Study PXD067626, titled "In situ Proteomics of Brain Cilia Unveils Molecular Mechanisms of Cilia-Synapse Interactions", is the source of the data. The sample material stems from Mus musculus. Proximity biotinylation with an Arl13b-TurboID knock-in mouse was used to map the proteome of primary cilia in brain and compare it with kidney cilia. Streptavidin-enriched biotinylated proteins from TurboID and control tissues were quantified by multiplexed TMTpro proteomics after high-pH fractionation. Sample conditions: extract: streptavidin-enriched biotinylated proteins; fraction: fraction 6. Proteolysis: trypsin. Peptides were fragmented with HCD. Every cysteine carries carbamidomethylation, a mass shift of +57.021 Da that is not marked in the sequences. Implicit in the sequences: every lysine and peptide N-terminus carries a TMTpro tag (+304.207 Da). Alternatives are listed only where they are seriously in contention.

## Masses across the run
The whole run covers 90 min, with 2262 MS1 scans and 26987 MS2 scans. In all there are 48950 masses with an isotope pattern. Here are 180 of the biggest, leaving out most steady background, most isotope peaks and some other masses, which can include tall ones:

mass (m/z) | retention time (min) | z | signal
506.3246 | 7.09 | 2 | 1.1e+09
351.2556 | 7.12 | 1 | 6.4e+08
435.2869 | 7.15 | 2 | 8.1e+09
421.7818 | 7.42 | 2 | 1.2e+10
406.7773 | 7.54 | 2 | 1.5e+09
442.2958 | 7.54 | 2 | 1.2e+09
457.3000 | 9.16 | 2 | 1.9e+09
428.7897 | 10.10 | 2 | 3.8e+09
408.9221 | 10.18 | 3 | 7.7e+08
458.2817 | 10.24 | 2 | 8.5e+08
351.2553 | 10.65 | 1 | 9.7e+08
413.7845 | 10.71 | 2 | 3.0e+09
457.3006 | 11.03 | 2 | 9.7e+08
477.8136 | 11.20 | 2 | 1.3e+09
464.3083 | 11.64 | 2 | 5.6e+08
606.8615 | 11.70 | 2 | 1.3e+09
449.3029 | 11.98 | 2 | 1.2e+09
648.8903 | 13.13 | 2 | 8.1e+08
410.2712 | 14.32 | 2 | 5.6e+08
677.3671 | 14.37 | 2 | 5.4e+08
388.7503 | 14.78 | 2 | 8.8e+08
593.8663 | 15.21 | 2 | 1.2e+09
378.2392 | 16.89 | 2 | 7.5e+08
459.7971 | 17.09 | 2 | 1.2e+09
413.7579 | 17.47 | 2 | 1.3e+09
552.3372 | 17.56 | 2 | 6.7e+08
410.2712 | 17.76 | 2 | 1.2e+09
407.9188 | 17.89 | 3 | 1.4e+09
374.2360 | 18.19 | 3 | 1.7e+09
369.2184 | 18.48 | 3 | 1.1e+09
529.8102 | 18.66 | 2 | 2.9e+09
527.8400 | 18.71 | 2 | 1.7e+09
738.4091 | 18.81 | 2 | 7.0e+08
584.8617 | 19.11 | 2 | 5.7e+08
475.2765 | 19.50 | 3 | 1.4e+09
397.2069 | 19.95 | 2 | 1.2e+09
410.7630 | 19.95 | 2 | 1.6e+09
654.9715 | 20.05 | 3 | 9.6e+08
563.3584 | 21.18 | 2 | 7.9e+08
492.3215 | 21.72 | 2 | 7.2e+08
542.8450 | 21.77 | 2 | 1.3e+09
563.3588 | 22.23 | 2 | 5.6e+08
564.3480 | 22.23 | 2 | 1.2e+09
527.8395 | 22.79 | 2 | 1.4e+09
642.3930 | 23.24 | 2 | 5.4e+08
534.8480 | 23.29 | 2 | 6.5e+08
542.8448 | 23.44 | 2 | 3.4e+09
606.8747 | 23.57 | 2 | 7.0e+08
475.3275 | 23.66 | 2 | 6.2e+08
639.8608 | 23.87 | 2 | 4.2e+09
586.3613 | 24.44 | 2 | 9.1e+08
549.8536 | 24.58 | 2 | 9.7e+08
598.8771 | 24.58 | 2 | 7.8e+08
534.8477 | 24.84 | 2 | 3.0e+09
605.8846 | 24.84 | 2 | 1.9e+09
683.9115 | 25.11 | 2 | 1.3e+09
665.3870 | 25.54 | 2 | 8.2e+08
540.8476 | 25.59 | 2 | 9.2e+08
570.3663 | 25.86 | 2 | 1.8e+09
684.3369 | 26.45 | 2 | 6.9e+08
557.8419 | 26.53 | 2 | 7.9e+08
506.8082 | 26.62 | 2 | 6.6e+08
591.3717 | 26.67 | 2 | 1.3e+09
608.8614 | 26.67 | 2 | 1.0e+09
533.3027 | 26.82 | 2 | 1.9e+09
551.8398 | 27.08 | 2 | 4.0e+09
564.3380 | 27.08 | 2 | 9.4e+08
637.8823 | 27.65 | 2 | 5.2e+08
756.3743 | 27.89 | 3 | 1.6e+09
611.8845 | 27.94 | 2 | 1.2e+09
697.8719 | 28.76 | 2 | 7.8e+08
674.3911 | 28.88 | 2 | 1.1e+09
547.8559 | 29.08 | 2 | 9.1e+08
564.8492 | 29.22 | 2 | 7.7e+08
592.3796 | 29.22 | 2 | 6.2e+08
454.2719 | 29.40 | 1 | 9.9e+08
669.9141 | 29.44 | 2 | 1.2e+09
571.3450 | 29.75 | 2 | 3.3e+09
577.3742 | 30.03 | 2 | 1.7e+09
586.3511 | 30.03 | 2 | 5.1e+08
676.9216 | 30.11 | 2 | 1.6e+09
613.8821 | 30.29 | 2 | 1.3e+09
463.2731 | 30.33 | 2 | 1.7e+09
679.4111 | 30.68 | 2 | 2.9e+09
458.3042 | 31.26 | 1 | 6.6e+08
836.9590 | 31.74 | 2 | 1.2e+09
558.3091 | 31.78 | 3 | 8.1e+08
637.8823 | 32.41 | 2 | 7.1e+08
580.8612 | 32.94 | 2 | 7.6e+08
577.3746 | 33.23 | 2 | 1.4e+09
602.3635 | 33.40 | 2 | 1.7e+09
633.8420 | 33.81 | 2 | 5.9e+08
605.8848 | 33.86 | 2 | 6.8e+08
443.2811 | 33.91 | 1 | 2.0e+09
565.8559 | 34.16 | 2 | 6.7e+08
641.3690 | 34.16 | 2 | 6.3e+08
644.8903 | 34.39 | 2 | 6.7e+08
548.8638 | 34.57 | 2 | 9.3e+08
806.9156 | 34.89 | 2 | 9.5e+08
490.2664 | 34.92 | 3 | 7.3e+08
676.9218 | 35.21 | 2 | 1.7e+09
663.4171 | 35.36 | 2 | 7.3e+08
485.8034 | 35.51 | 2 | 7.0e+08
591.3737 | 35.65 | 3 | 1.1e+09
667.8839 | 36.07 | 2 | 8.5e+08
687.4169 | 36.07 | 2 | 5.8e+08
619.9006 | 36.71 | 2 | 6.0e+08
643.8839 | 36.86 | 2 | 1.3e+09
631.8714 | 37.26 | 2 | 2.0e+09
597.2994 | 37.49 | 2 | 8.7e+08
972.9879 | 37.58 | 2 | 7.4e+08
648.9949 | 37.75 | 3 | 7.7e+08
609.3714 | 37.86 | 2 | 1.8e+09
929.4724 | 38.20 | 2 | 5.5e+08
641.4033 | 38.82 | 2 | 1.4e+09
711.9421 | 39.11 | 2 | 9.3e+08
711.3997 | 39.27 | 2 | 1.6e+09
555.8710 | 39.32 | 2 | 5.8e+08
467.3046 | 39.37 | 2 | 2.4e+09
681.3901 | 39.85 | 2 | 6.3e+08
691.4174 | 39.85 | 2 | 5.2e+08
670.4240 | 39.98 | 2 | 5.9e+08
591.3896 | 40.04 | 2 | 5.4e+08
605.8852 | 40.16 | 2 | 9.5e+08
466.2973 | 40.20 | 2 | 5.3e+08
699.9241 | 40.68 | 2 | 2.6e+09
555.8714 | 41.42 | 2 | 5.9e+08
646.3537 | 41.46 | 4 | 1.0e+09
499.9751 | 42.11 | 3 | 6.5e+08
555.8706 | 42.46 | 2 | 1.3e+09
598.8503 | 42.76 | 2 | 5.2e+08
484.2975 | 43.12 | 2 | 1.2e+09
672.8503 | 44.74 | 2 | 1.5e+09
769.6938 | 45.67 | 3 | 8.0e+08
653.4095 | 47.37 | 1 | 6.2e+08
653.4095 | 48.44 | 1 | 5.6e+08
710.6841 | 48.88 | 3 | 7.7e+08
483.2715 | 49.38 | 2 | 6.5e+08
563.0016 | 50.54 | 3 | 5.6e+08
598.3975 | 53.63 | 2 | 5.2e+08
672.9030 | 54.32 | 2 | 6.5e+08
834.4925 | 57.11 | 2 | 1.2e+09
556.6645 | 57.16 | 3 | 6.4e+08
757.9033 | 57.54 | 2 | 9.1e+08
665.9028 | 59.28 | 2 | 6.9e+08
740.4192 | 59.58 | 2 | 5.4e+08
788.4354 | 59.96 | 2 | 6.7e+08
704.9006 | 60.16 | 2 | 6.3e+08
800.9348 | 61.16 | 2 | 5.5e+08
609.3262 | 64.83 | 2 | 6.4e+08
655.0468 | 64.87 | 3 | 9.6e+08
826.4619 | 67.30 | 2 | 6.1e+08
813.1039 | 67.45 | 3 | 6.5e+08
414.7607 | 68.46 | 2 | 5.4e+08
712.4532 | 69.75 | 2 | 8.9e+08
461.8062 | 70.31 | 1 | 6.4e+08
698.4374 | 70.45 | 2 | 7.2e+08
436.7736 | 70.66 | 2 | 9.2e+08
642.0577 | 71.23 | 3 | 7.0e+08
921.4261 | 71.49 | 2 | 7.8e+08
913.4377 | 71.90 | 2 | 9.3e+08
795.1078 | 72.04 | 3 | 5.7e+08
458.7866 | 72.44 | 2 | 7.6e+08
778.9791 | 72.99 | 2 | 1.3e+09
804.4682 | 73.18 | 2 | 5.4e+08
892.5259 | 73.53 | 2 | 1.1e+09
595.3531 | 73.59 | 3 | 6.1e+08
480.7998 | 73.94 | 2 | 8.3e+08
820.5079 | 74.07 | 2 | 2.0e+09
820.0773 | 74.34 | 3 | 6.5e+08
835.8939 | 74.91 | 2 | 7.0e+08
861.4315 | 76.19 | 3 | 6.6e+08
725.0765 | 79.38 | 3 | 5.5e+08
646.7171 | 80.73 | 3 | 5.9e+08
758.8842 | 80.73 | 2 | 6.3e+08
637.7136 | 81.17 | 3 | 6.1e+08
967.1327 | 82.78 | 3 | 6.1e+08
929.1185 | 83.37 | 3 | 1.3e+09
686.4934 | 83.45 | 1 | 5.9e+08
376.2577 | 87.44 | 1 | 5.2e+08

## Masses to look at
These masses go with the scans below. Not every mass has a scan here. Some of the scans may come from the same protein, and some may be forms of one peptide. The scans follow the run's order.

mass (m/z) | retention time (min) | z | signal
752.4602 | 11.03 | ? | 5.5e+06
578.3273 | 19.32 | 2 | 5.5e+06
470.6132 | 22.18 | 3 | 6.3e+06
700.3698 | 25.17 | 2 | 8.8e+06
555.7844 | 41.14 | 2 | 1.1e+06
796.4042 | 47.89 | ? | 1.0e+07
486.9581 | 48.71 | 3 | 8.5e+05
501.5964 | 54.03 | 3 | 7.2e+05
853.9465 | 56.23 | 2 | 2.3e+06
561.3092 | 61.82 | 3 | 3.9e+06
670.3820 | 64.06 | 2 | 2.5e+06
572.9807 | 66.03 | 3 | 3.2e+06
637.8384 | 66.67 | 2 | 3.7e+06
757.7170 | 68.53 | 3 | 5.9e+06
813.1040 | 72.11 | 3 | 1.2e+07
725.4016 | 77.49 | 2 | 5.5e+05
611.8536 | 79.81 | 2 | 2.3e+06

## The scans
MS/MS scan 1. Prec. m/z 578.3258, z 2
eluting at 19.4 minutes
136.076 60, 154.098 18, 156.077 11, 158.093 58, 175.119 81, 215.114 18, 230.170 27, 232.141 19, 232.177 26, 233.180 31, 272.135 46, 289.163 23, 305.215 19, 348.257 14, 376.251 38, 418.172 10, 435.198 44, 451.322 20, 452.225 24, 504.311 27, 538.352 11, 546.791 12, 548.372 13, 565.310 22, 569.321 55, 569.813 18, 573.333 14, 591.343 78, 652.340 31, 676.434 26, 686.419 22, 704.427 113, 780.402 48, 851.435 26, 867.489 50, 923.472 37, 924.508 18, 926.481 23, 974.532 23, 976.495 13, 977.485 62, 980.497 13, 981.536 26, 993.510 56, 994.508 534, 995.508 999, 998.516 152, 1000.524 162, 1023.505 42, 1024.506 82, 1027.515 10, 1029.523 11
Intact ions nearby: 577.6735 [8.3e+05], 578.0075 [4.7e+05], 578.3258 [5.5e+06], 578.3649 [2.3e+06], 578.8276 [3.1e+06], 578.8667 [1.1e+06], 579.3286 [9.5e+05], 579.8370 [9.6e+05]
Putative peptide: AQSIYGGR 99%
From: Cytoplasmic dynein 1 heavy chain 1 (Dync1h1, Q9JHU4)
Peak assignments: 175.119 (y(1)) | 232.141 (y(2)) | 289.163 (y(3)) | 452.225 (y(4)) | 565.310 (y(5)) | 652.340 (y(6)) | 780.402 (y(7)) | 376.251 (b(1)) | 504.311 (b(2)) | 591.343 (b(3)) | 704.427 (b(4)) | 867.489 (b(5)) | 924.508 (b(6)) | 981.536 (b(7)) | 158.093 (y(1)-NH3) | 215.114 (y(2)-NH3) | 272.135 (y(3)-NH3) | 435.198 (y(4)-NH3) | 573.333 (b(3)-H2O) | 686.419 (b(4)-H2O) | 348.257 (a(1)) | 676.434 (a(4)) | 569.321 (prec-H2O++) | 569.813 (prec-NH3++) | 136.076 (imm Y) | 305.215 (intact tag)

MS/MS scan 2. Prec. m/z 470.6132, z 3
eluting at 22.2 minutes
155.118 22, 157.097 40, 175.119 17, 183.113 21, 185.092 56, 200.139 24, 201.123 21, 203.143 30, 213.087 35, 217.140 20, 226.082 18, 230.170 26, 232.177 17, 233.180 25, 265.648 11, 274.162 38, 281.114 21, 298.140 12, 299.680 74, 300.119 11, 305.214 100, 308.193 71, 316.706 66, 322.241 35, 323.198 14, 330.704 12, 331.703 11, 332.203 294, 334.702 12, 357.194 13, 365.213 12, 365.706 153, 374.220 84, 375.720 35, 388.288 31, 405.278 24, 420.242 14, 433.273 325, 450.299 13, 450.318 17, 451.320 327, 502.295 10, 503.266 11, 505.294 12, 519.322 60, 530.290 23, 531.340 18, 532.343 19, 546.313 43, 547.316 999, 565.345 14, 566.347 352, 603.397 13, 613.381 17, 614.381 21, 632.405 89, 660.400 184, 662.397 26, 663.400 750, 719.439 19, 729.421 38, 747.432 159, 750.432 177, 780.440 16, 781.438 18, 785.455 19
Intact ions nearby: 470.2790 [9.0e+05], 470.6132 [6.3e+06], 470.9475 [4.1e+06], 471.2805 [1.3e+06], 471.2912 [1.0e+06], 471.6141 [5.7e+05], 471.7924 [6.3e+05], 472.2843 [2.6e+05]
Putative peptide: QNISPDK 99%
From: Cytoplasmic dynein 1 heavy chain 1 (Dync1h1, Q9JHU4)
Peak assignments: 451.320 (y(1)) | 566.347 (y(2)) | 663.400 (y(3)) | 332.203 (y(3)++) | 750.432 (y(4)) | 375.720 (y(4)++) | 433.273 (b(1)) | 547.316 (b(2)) | 660.400 (b(3)) | 747.432 (b(4)) | 323.198 (y(3)-H2O++) | 530.290 (b(2)-NH3) | 729.421 (b(4)-H2O) | 405.278 (a(1)) | 519.322 (a(2)) | 632.405 (a(3)) | 719.439 (a(4)) | 157.097 (int(SP-CO)) | 183.113 (int(IS-H2O)) | 185.092 (int(SP)) | 201.123 (int(IS)) | 213.087 (int(PD)) | 300.119 (int(SPD)) | 305.214 (intact tag)

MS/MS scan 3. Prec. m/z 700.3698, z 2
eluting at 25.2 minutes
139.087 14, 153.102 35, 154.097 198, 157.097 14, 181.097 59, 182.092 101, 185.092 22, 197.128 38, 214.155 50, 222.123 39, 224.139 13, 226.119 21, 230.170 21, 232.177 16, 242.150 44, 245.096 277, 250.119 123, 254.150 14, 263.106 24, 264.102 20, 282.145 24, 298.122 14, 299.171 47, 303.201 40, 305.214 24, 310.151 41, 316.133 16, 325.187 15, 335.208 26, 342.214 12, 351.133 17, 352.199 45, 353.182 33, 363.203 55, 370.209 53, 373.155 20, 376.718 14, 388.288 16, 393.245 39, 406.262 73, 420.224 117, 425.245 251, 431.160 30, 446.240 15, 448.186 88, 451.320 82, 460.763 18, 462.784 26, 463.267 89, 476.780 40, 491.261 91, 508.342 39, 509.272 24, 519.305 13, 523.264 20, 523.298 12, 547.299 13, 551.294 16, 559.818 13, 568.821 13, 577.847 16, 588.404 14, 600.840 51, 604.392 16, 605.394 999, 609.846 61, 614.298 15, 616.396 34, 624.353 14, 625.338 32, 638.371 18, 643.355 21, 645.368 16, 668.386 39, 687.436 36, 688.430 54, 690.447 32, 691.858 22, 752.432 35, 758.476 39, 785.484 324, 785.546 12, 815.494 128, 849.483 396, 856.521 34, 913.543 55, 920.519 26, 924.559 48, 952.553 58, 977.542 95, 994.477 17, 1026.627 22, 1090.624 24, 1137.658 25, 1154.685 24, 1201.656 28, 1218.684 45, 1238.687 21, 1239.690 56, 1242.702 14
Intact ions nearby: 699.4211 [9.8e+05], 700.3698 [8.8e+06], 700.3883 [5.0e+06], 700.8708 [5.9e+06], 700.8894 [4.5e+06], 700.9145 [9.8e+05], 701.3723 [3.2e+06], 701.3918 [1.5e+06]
Putative peptide: TPIAAGHPSMN 90%
From: Isocitrate dehydrogenase [NAD] subunit alpha, mitochondrial (Idh3a, Q9D6R2)
Peak assignments: 264.102 (y(2)) | 351.133 (y(3)) | 448.186 (y(4)) | 994.477 (y(10)) | 406.262 (b(1)) | 616.396 (b(3)) | 687.436 (b(4)) | 758.476 (b(5)) | 815.494 (b(6)) | 952.553 (b(7)) | 476.780 (b(7)++) | 568.821 (b(9)++) | 431.160 (y(4)-NH3) | 559.818 (b(9)-H2O++) | 625.338 (b(10)-H2O++) | 588.404 (a(3)) | 924.559 (a(7)) | 691.858 (prec-NH3++) | 305.214 (intact tag)

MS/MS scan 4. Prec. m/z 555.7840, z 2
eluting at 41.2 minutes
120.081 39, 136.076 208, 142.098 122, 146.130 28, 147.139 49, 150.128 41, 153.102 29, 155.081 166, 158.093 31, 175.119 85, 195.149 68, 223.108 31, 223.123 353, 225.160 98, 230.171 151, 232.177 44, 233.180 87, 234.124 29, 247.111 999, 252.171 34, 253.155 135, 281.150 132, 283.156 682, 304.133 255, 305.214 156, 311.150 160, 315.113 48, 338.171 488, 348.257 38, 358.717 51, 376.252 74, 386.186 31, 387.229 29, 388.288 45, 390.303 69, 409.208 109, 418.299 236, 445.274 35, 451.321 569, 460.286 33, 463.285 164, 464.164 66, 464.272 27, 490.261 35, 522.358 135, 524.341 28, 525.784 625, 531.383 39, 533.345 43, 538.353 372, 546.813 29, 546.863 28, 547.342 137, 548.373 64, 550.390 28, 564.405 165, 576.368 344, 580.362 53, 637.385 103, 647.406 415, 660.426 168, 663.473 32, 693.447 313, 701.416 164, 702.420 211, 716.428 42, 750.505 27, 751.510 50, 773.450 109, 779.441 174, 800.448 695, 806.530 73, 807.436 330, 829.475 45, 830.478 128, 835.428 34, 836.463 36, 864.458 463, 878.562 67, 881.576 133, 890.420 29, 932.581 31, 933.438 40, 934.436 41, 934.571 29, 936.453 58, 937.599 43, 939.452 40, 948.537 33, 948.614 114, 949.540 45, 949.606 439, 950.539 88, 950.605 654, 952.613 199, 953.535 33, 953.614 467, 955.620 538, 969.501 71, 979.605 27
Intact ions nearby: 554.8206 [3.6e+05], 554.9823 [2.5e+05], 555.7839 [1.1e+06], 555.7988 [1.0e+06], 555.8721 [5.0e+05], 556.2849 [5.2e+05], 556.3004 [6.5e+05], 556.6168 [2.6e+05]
Putative peptide: ASLACGPM 98%
From: Cytoplasmic dynein 1 heavy chain 1 (Dync1h1, Q9JHU4)
Peak assignments: 247.111 (y(2)) | 304.133 (y(3)) | 464.164 (y(4)) | 376.252 (b(1)) | 463.285 (b(2)) | 576.368 (b(3)) | 647.406 (b(4)) | 807.436 (b(5)) | 864.458 (b(6)) | 445.274 (b(2)-H2O) | 348.257 (a(1)) | 548.373 (a(3)) | 779.441 (a(5)) | 836.463 (a(6)) | 315.113 (int(CGP)) | 305.214 (intact tag)

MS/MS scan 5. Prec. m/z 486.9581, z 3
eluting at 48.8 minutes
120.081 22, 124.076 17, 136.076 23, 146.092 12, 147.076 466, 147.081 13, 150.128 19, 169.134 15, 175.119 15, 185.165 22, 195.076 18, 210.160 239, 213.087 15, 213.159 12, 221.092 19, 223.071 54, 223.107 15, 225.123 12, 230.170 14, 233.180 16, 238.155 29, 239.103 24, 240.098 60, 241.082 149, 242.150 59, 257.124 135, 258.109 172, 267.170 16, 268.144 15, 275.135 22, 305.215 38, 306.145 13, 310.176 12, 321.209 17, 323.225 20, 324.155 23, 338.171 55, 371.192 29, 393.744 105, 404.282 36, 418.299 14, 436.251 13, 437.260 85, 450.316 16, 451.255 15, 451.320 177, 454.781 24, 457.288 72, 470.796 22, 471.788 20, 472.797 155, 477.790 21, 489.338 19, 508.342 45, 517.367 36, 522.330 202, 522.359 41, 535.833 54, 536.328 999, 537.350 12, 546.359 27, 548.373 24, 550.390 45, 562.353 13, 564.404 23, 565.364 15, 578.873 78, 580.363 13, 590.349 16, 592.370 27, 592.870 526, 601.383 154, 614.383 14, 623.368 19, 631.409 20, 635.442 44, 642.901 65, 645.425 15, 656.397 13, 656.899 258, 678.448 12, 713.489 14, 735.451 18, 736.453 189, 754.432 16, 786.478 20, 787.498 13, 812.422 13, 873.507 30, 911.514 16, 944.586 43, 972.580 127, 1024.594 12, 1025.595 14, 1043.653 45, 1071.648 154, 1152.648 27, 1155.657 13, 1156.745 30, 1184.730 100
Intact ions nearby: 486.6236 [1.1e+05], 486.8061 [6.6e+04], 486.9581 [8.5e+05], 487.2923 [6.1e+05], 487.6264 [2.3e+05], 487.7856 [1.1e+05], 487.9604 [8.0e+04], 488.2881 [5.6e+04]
Putative peptide: RPLDSVVLQQ 99%
From: Mitochondrial chaperone BCS1 (Bcs1l, Q9CZP5)
Peak assignments: 147.076 (y(1)) | 275.135 (y(2)) | 786.478 (b(4)) | 393.744 (b(4)++) | 873.507 (b(5)) | 437.260 (b(5)++) | 972.580 (b(6)) | 1071.648 (b(7)) | 536.328 (b(7)++) | 1184.730 (b(8)) | 592.870 (b(8)++) | 656.899 (b(9)++) | 257.124 (y(2)-H2O) | 258.109 (y(2)-NH3) | 371.192 (y(3)-NH3) | 477.790 (b(6)-H2O++) | 944.586 (a(6)) | 1043.653 (a(7)) | 1156.745 (a(8)) | 185.165 (int(VL-CO)) | 213.159 (int(VL)) | 242.150 (int(LQ)) | 305.215 (intact tag)

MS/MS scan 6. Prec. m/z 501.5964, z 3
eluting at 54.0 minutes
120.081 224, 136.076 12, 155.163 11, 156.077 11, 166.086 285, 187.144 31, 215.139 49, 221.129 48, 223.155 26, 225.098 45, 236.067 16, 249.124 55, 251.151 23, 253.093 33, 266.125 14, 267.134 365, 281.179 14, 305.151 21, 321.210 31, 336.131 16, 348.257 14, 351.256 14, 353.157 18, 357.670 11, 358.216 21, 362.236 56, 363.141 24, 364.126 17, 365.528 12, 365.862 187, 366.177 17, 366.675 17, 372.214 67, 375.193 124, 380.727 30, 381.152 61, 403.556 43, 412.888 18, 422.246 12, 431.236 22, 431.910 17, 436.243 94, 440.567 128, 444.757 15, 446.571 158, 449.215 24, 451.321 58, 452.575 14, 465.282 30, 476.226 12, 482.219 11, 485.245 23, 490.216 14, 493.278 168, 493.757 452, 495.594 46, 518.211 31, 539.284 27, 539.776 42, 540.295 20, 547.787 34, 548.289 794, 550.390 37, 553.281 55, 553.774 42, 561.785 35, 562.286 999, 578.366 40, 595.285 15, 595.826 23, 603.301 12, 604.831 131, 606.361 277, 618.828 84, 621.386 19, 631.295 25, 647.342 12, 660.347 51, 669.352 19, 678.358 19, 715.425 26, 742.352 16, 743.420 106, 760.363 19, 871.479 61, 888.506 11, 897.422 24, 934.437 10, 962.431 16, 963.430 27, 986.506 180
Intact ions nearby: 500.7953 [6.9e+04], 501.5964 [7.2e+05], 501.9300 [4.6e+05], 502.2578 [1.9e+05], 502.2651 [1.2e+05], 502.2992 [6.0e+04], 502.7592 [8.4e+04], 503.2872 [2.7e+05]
Putative peptide: GMLHQDHITF 99%
From: Cytoplasmic dynein 1 heavy chain 1 (Dync1h1, Q9JHU4)
Peak assignments: 166.086 (y(1)) | 267.134 (y(2)) | 760.363 (y(6)) | 897.422 (y(7)) | 449.215 (y(7)++) | 362.236 (b(1)) | 493.278 (b(2)) | 606.361 (b(3)) | 743.420 (b(4)) | 372.214 (b(4)++) | 871.479 (b(5)) | 436.243 (b(5)++) | 986.506 (b(6)) | 493.757 (b(6)++) | 562.286 (b(7)++) | 618.828 (b(8)++) | 669.352 (b(9)++) | 249.124 (y(2)-H2O) | 742.352 (y(6)-H2O) | 485.245 (b(6)-NH3++) | 553.281 (b(7)-H2O++) | 553.774 (b(7)-NH3++) | 660.347 (b(9)-H2O++) | 465.282 (a(2)) | 578.366 (a(3)) | 715.425 (a(4)) | 495.594 (prec-H2O+++) | 187.144 (int(IT-CO)) | 215.139 (int(IT)) | 223.155 (int(LH-CO)) | 225.098 (int(DH-CO)) | 251.151 (int(LH)) | 253.093 (int(DH)) | 266.125 (int(HQ)) | 366.177 (int(DHI)) | 381.152 (int(HQD)) | 518.211 (int(HQDH)) | 120.081 (imm F)

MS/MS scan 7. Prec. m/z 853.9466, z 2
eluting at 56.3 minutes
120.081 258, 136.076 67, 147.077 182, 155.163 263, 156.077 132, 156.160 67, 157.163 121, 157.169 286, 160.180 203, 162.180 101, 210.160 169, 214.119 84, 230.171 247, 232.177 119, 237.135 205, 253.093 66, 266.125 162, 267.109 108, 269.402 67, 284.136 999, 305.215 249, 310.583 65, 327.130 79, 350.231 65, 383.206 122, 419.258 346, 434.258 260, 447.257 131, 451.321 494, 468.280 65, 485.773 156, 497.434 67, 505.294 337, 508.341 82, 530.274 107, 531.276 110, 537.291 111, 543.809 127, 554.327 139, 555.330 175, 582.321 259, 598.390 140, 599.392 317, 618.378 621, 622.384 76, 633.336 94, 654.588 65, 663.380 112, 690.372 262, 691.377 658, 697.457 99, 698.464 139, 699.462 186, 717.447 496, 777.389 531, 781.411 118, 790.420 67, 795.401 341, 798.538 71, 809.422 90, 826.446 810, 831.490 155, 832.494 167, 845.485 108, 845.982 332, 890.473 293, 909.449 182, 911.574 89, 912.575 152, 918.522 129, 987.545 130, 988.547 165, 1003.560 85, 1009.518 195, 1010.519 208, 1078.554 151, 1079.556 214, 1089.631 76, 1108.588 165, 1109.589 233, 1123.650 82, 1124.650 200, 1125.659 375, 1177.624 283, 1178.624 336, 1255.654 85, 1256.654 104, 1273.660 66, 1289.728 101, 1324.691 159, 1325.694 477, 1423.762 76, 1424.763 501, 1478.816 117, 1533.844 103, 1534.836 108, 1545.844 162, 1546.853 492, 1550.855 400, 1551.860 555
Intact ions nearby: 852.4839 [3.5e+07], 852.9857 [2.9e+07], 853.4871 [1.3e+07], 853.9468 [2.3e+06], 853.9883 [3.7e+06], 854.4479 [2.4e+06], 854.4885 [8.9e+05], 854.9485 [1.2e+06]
Putative peptide: EAIVNSCVFVHQ 99%
From: Cytoplasmic dynein 1 heavy chain 1 (Dync1h1, Q9JHU4)
Peak assignments: 147.077 (y(1)) | 284.136 (y(2)) | 383.206 (y(3)) | 530.274 (y(4)) | 434.258 (b(1)) | 505.294 (b(2)) | 618.378 (b(3)) | 717.447 (b(4)) | 831.490 (b(5)) | 918.522 (b(6)) | 1078.554 (b(7)) | 1177.624 (b(8)) | 1324.691 (b(9)) | 1423.762 (b(10)) | 266.125 (y(2)-H2O) | 267.109 (y(2)-NH3) | 120.081 (imm F) | 305.215 (intact tag) | 1178.624 (b(8) isotope)

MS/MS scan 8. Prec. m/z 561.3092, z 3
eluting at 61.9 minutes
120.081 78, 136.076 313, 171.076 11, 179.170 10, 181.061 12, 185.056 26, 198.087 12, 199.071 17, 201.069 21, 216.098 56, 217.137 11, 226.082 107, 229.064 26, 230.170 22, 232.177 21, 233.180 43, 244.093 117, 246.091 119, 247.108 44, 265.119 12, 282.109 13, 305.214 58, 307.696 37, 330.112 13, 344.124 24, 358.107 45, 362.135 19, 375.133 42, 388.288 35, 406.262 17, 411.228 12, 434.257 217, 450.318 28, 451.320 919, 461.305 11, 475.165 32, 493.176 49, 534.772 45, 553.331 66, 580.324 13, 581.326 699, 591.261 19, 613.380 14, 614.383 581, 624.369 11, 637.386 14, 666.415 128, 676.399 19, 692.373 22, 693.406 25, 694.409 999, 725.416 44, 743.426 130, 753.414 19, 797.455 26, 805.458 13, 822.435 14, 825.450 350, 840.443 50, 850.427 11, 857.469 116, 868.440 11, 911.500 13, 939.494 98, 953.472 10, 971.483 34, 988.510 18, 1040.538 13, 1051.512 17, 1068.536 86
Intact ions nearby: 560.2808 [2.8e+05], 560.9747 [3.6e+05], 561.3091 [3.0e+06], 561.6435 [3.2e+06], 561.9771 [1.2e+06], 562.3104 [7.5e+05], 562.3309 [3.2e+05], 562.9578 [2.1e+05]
Putative peptide: EFIMNEYK 99%
From: Cytoplasmic dynein 1 heavy chain 1 (Dync1h1, Q9JHU4)
Peak assignments: 451.320 (y(1)) | 614.383 (y(2)) | 307.696 (y(2)++) | 743.426 (y(3)) | 857.469 (y(4)) | 988.510 (y(5)) | 434.257 (b(1)) | 581.326 (b(2)) | 694.409 (b(3)) | 825.450 (b(4)) | 939.494 (b(5)) | 1068.536 (b(6)) | 725.416 (y(3)-H2O) | 840.443 (y(4)-NH3) | 971.483 (y(5)-NH3) | 676.399 (b(3)-H2O) | 1051.512 (b(6)-NH3) | 406.262 (a(1)) | 553.331 (a(2)) | 666.415 (a(3)) | 797.455 (a(4)) | 911.500 (a(5)) | 1040.538 (a(6)) | 216.098 (int(NE-CO)) | 226.082 (int(NE-H2O)) | 244.093 (int(NE)) | 246.091 (int(MN)) | 375.133 (int(MNE)) | 120.081 (imm F) | 136.076 (imm Y) | 305.214 (intact tag)

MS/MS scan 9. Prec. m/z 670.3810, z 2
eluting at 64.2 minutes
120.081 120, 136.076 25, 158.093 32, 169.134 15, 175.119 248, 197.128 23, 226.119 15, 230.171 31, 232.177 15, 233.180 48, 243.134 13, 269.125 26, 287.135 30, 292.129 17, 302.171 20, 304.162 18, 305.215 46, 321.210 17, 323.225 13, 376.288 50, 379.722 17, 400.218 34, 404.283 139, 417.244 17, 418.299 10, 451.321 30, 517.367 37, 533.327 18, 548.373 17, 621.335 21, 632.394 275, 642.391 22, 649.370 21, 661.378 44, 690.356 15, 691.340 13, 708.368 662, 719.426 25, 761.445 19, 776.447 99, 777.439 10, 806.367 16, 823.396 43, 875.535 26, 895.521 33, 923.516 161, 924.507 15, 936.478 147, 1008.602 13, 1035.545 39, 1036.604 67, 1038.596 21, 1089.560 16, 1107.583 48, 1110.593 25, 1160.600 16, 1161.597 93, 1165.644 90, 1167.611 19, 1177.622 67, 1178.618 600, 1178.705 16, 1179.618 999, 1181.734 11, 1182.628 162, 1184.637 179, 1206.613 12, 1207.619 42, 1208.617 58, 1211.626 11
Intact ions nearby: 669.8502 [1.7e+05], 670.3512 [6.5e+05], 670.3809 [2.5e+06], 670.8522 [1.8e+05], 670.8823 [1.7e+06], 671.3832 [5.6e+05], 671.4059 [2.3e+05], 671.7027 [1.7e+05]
Putative peptide: VLDSGFLER 99%
From: Cytoplasmic dynein 1 heavy chain 1 (Dync1h1, Q9JHU4)
Peak assignments: 175.119 (y(1)) | 304.162 (y(2)) | 417.244 (y(3)) | 621.335 (y(5)) | 708.368 (y(6)) | 823.396 (y(7)) | 936.478 (y(8)) | 404.283 (b(1)) | 517.367 (b(2)) | 632.394 (b(3)) | 719.426 (b(4)) | 776.447 (b(5)) | 923.516 (b(6)) | 1036.604 (b(7)) | 1165.644 (b(8)) | 158.093 (y(1)-NH3) | 287.135 (y(2)-NH3) | 400.218 (y(3)-NH3) | 690.356 (y(6)-H2O) | 691.340 (y(6)-NH3) | 806.367 (y(7)-NH3) | 376.288 (a(1)) | 895.521 (a(6)) | 1008.602 (a(7)) | 661.378 (prec-H2O++) | 243.134 (int(LE)) | 292.129 (int(SGF)) | 120.081 (imm F) | 305.215 (intact tag)

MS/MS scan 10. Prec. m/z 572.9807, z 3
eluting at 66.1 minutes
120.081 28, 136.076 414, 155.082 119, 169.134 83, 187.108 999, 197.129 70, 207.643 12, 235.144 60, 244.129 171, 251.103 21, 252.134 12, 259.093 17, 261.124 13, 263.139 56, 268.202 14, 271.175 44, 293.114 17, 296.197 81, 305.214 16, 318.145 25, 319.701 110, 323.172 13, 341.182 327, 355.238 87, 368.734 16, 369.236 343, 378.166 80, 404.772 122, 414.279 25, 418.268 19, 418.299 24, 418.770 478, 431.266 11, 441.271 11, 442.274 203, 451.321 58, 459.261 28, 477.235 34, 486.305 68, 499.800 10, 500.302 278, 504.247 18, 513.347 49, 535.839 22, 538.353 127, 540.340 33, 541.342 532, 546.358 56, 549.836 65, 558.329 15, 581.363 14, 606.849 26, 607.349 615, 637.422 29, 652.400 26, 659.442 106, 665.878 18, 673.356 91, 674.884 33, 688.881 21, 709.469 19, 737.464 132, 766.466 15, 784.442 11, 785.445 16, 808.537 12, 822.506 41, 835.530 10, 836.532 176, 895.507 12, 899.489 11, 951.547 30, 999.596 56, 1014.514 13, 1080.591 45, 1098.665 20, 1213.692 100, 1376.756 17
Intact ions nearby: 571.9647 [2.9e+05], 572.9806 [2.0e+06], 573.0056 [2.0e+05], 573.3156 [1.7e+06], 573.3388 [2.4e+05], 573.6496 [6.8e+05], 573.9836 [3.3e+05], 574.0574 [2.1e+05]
Putative peptide: HVPVVYVDYPGPA 99%
From: Cytoplasmic dynein 1 heavy chain 1 (Dync1h1, Q9JHU4)
Peak assignments: 187.108 (y(2)) | 244.129 (y(3)) | 341.182 (y(4)) | 504.247 (y(5)) | 442.274 (b(1)) | 541.342 (b(2)) | 271.175 (b(2)++) | 319.701 (b(3)++) | 737.464 (b(4)) | 369.236 (b(4)++) | 836.532 (b(5)) | 418.770 (b(5)++) | 999.596 (b(6)) | 500.302 (b(6)++) | 1098.665 (b(7)) | 549.836 (b(7)++) | 1213.692 (b(8)) | 607.349 (b(8)++) | 1376.756 (b(9)) | 688.881 (b(9)++) | 323.172 (y(4)-H2O) | 414.279 (a(1)) | 513.347 (a(2)) | 709.469 (a(4)) | 808.537 (a(5)) | 155.082 (int(PG)) | 169.134 (int(VP-CO)) | 197.129 (int(VP)) | 235.144 (int(VY-CO)) | 252.134 (int(PGP)) | 261.124 (int(YP)) | 263.139 (int(VY)) | 296.197 (int(VPV)) | 318.145 (int(YPG)) | 378.166 (int(YVD)) | 459.261 (int(PVVY)) | 477.235 (int(VYVD)) | 558.329 (int(PVVYV)) | 673.356 (int(PVVYVD)) | 136.076 (imm Y) | 305.214 (intact tag)

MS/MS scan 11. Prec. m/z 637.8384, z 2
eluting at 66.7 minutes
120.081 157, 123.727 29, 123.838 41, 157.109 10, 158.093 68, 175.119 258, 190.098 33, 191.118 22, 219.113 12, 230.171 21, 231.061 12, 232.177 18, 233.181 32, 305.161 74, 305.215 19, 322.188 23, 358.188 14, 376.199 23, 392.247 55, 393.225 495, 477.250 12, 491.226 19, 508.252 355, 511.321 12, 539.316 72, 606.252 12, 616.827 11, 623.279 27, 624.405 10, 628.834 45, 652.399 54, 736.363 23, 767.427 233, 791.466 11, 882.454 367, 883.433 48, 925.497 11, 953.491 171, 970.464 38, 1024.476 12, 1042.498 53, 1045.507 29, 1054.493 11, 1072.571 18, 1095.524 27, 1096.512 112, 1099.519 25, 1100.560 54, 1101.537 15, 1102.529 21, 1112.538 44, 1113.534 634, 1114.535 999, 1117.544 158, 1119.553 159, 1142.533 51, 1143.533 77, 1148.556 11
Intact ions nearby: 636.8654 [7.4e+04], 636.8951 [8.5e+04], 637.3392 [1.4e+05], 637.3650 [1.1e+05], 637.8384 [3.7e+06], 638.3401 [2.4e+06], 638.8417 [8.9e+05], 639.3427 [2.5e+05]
Putative peptide: SFLDDAFR 99%
From: Cytoplasmic dynein 1 heavy chain 1 (Dync1h1, Q9JHU4)
Peak assignments: 175.119 (y(1)) | 322.188 (y(2)) | 393.225 (y(3)) | 508.252 (y(4)) | 623.279 (y(5)) | 736.363 (y(6)) | 883.433 (y(7)) | 392.247 (b(1)) | 539.316 (b(2)) | 652.399 (b(3)) | 767.427 (b(4)) | 882.454 (b(5)) | 953.491 (b(6)) | 1100.560 (b(7)) | 157.109 (y(1)-H2O) | 158.093 (y(1)-NH3) | 305.161 (y(2)-NH3) | 376.199 (y(3)-NH3) | 491.226 (y(4)-NH3) | 606.252 (y(5)-NH3) | 511.321 (a(2)) | 624.405 (a(3)) | 925.497 (a(6)) | 1072.571 (a(7)) | 628.834 (prec-H2O++) | 191.118 (int(AF-CO)) | 219.113 (int(AF)) | 231.061 (int(DD)) | 120.081 (imm F) | 305.215 (intact tag)

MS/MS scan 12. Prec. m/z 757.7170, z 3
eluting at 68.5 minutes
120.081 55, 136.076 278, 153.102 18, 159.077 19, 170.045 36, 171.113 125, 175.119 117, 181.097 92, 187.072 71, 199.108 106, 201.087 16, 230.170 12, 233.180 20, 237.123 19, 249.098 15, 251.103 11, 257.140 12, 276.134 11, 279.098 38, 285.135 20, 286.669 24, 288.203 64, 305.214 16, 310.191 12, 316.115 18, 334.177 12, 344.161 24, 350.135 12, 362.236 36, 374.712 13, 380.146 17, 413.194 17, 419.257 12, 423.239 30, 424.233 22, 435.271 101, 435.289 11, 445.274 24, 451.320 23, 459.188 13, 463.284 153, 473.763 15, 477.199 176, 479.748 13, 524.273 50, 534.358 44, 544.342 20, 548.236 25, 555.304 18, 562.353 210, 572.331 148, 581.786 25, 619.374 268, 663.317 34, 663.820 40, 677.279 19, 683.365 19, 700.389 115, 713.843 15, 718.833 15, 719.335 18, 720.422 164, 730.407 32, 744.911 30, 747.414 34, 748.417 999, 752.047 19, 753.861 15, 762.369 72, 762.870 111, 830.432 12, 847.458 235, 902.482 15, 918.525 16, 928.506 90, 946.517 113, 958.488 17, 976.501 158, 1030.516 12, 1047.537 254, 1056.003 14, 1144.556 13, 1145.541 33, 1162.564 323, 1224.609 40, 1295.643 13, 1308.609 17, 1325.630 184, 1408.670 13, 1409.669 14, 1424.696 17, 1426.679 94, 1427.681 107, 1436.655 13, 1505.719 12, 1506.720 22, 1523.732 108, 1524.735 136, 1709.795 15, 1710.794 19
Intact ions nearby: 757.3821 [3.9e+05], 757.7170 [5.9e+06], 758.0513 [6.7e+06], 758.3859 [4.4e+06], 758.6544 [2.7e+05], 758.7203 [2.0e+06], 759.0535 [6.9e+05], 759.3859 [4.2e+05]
Putative peptide: GTVGEPTYDAEFQHFLR 99%
From: Cytoplasmic dynein 1 heavy chain 1 (Dync1h1, Q9JHU4)
Peak assignments: 175.119 (y(1)) | 288.203 (y(2)) | 435.271 (y(3)) | 572.331 (y(4)) | 286.669 (y(4)++) | 700.389 (y(5)) | 847.458 (y(6)) | 424.233 (y(6)++) | 976.501 (y(7)) | 1047.537 (y(8)) | 524.273 (y(8)++) | 1162.564 (y(9)) | 581.786 (y(9)++) | 1325.630 (y(10)) | 663.317 (y(10)++) | 1426.679 (y(11)) | 713.843 (y(11)++) | 1523.732 (y(12)) | 762.369 (y(12)++) | 1709.795 (y(14)) | 362.236 (b(1)) | 463.284 (b(2)) | 562.353 (b(3)) | 619.374 (b(4)) | 748.417 (b(5)) | 946.517 (b(7)) | 1224.609 (b(9)) | 1295.643 (b(10)) | 1424.696 (b(11)) | 555.304 (y(4)-NH3) | 683.365 (y(5)-NH3) | 830.432 (y(6)-NH3) | 958.488 (y(7)-H2O) | 479.748 (y(7)-H2O++) | 1030.516 (y(8)-NH3) | 1144.556 (y(9)-H2O) | 1145.541 (y(9)-NH3) | 1308.609 (y(10)-NH3) | 1408.670 (y(11)-H2O) | 1505.719 (y(12)-H2O) | 753.861 (y(12)-NH3++) | 445.274 (b(2)-H2O) | 544.342 (b(3)-H2O) | 730.407 (b(5)-H2O) | 928.506 (b(7)-H2O) | 435.289 (a(2)) | 534.358 (a(3)) | 720.422 (a(5)) | 918.525 (a(7)) | 752.047 (prec-NH3+++) | 159.077 (int(GE-CO)) | 171.113 (int(PT-CO)) | 181.097 (int(PT-H2O)) | 187.072 (int(GE)) | 199.108 (int(PT)) | 201.087 (int(AE)) | 251.103 (int(YD-CO)) | 257.140 (int(HF-CO)) | 276.134 (int(FQ)) | 279.098 (int(YD)) | 285.135 (int(HF)) | 316.115 (int(DAE)) | 350.135 (int(YDA)) | 380.146 (int(TYD)) | 413.194 (int(FQH)) | 477.199 (int(PTYD)) | 548.236 (int(PTYDA)) | 677.279 (int(PTYDAE)) | 120.081 (imm F) | 136.076 (imm Y) | 305.214 (intact tag) | 663.820 (y(10)++ isotope) | 762.870 (y(12)++ isotope) | 1409.669 (y(11)-H2O isotope) | 1427.681 (y(11) isotope) | 1506.720 (y(12)-H2O isotope) | 1524.735 (y(12) isotope) | 1710.794 (y(14) isotope)

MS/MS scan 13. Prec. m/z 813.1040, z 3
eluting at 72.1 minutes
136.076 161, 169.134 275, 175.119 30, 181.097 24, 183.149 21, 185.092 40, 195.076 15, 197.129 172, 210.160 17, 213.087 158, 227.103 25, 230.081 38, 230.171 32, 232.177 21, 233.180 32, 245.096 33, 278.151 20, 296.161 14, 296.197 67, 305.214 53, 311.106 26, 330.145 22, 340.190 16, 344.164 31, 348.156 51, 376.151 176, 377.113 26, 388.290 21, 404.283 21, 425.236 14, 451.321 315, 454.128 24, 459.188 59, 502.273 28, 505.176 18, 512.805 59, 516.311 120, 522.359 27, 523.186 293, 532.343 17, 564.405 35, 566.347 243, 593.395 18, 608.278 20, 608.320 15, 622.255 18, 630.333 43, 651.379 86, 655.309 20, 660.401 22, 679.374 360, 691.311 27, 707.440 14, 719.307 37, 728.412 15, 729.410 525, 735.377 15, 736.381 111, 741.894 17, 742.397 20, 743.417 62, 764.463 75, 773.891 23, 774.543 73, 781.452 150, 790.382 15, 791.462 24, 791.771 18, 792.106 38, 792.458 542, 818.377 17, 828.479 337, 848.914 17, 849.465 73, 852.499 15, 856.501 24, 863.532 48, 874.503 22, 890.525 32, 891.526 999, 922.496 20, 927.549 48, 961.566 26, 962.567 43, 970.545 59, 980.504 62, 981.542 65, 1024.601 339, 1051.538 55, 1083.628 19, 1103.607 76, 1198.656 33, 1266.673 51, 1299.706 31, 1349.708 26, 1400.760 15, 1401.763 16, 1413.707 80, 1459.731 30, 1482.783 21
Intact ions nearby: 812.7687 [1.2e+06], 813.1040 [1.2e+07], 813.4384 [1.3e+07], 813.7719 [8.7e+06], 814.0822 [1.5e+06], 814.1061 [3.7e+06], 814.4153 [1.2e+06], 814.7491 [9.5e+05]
Putative peptide: PNYIVPDYM[Oxidation]PVVYDK 99%
From: Cytoplasmic dynein 1 heavy chain 1 (Dync1h1, Q9JHU4)
Peak assignments: 451.321 (y(1)) | 566.347 (y(2)) | 729.410 (y(3)) | 828.479 (y(4)) | 927.549 (y(5)) | 1024.601 (y(6)) | 512.805 (y(6)++) | 773.891 (y(10)++) | 516.311 (b(2)) | 679.374 (b(3)) | 792.458 (b(4)) | 891.526 (b(5)) | 1103.607 (b(7)) | 1266.673 (b(8)) | 1413.707 (b(9)) | 1482.783 (y(10)-CH4SO) | 741.894 (y(10)-CH4SO++) | 874.503 (b(5)-NH3) | 1349.708 (b(9)-CH4SO) | 651.379 (a(3)) | 764.463 (a(4)) | 863.532 (a(5)) | 791.771 (prec-CH4SO+++) | 169.134 (int(VP-CO)) | 185.092 (int(PD-CO)) | 197.129 (int(VP)) | 213.087 (int(PD)) | 245.096 (int(M[Oxidation]P)) | 296.197 (int(PVV)) | 311.106 (int(YM[Oxidation])) | 344.164 (int(M[Oxidation]PV)) | 376.151 (int(PDY)) | 523.186 (int(PDYM[Oxidation])) | 719.307 (int(PDYM[Oxidation]PV)) | 136.076 (imm Y) | 305.214 (intact tag) | 742.397 (y(10)-CH4SO++ isotope) | 792.106 (prec-CH4SO+++ isotope)

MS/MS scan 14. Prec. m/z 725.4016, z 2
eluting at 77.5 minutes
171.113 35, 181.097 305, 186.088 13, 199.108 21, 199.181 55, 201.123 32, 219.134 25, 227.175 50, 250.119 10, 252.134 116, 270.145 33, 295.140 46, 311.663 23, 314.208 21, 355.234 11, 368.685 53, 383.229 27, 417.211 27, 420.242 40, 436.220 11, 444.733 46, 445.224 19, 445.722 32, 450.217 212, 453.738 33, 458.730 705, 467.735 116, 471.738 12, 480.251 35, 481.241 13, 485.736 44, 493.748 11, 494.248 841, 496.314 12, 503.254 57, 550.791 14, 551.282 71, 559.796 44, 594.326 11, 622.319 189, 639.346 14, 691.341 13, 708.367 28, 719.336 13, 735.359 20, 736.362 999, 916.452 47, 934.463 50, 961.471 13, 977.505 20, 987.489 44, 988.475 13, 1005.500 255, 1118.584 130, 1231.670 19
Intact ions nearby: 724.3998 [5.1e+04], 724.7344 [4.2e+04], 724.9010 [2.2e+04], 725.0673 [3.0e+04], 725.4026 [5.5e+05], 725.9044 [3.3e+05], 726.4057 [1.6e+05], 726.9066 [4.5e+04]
Putative peptide: DMANPTALLLS 99%
From: Isocitrate dehydrogenase [NAD] subunit alpha, mitochondrial (Idh3a, Q9D6R2)
Peak assignments: 219.134 (y(2)) | 420.242 (b(1)) | 551.282 (b(2)) | 622.319 (b(3)) | 736.362 (b(4)) | 934.463 (b(6)) | 1005.500 (b(7)) | 1118.584 (b(8)) | 1231.670 (b(9)) | 201.123 (y(2)-H2O) | 314.208 (y(3)-H2O) | 719.336 (b(4)-NH3) | 916.452 (b(6)-H2O) | 987.489 (b(7)-H2O) | 988.475 (b(7)-NH3) | 594.326 (a(3)) | 708.367 (a(4)) | 977.505 (a(7)) | 252.134 (int(PTA-H2O)) | 270.145 (int(PTA)) | 383.229 (int(PTAL)) | 496.314 (int(PTALL))

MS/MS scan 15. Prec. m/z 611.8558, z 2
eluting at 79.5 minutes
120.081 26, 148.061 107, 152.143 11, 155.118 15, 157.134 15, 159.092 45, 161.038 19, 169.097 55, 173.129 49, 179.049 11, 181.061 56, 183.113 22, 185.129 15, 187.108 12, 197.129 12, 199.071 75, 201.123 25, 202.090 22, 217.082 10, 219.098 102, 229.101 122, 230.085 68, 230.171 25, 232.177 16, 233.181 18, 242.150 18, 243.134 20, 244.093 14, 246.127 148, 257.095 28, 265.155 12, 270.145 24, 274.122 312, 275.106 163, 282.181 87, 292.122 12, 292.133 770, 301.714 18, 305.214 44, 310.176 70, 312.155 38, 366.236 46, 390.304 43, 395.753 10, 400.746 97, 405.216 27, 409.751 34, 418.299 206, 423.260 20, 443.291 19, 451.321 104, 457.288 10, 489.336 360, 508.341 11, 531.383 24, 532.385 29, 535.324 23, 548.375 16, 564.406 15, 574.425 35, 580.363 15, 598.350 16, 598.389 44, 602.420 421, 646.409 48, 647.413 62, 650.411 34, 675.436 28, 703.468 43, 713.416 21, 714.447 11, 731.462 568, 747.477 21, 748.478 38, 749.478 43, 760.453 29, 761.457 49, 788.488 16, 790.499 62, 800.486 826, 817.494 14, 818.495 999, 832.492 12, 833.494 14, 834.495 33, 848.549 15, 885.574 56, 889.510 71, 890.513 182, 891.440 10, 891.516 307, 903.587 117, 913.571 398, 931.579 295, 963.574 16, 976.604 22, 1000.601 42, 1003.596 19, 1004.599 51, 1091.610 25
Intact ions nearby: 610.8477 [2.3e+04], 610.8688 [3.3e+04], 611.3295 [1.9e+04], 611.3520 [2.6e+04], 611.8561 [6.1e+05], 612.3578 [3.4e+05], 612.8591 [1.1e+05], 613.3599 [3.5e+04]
Putative peptide: LALESICL 99%
From: Cytoplasmic dynein 1 heavy chain 1 (Dync1h1, Q9JHU4)
Peak assignments: 292.133 (y(2)) | 405.216 (y(3)) | 418.299 (b(1)) | 489.336 (b(2)) | 602.420 (b(3)) | 731.462 (b(4)) | 818.495 (b(5)) | 931.579 (b(6)) | 1091.610 (b(7)) | 274.122 (y(2)-H2O) | 800.486 (b(5)-H2O) | 913.571 (b(6)-H2O) | 390.304 (a(1)) | 574.425 (a(3)) | 703.468 (a(4)) | 790.499 (a(5)) | 903.587 (a(6)) | 157.134 (int(AL-CO)) | 173.129 (int(SI-CO)) | 183.113 (int(SI-H2O)) | 185.129 (int(AL)) | 199.071 (int(ES-H2O)) | 201.123 (int(SI)) | 217.082 (int(ES)) | 243.134 (int(LE)) | 305.214 (intact tag)

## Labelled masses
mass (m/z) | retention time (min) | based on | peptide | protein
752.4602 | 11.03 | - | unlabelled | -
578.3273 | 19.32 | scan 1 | AQSIYGGR | Dync1h1
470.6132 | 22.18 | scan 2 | QNISPDK | Dync1h1
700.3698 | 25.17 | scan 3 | TPIAAGHPSMN | Idh3a
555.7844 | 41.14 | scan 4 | ASLACGPM | Dync1h1
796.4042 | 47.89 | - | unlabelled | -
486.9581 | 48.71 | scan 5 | RPLDSVVLQQ | Bcs1l
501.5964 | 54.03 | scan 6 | GMLHQDHITF | Dync1h1
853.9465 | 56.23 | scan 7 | EAIVNSCVFVHQ | Dync1h1
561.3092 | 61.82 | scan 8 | EFIMNEYK | Dync1h1
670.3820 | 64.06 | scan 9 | VLDSGFLER | Dync1h1
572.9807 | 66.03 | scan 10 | HVPVVYVDYPGPA | Dync1h1
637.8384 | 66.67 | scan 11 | SFLDDAFR | Dync1h1
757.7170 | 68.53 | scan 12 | GTVGEPTYDAEFQHFLR | Dync1h1
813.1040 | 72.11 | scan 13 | PNYIVPDYM[Oxidation]PVVYDK | Dync1h1
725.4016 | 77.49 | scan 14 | DMANPTALLLS | Idh3a
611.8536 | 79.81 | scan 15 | LALESICL | Dync1h1

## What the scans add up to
- Scans 1, 2, 4, 6, 7, 8, 9, 10, 11, 12, 13 and 15: 12 peptides of Cytoplasmic dynein 1 heavy chain 1 (Dync1h1, Q9JHU4). These scans cover residues 2728-2740, 2997-3005, 3116-3130, 3139-3150, 3317-3324, 3383-3390, 3596-3603, 3611-3618, 3872-3881, 3892-3908, 4229-4235 and 4246-4253 of its 4644 residues.
- Scans 3 and 14: 2 peptides of Isocitrate dehydrogenase [NAD] subunit alpha, mitochondrial (Idh3a, Q9D6R2). These scans cover residues 101-111 and 300-310 of its 366 residues.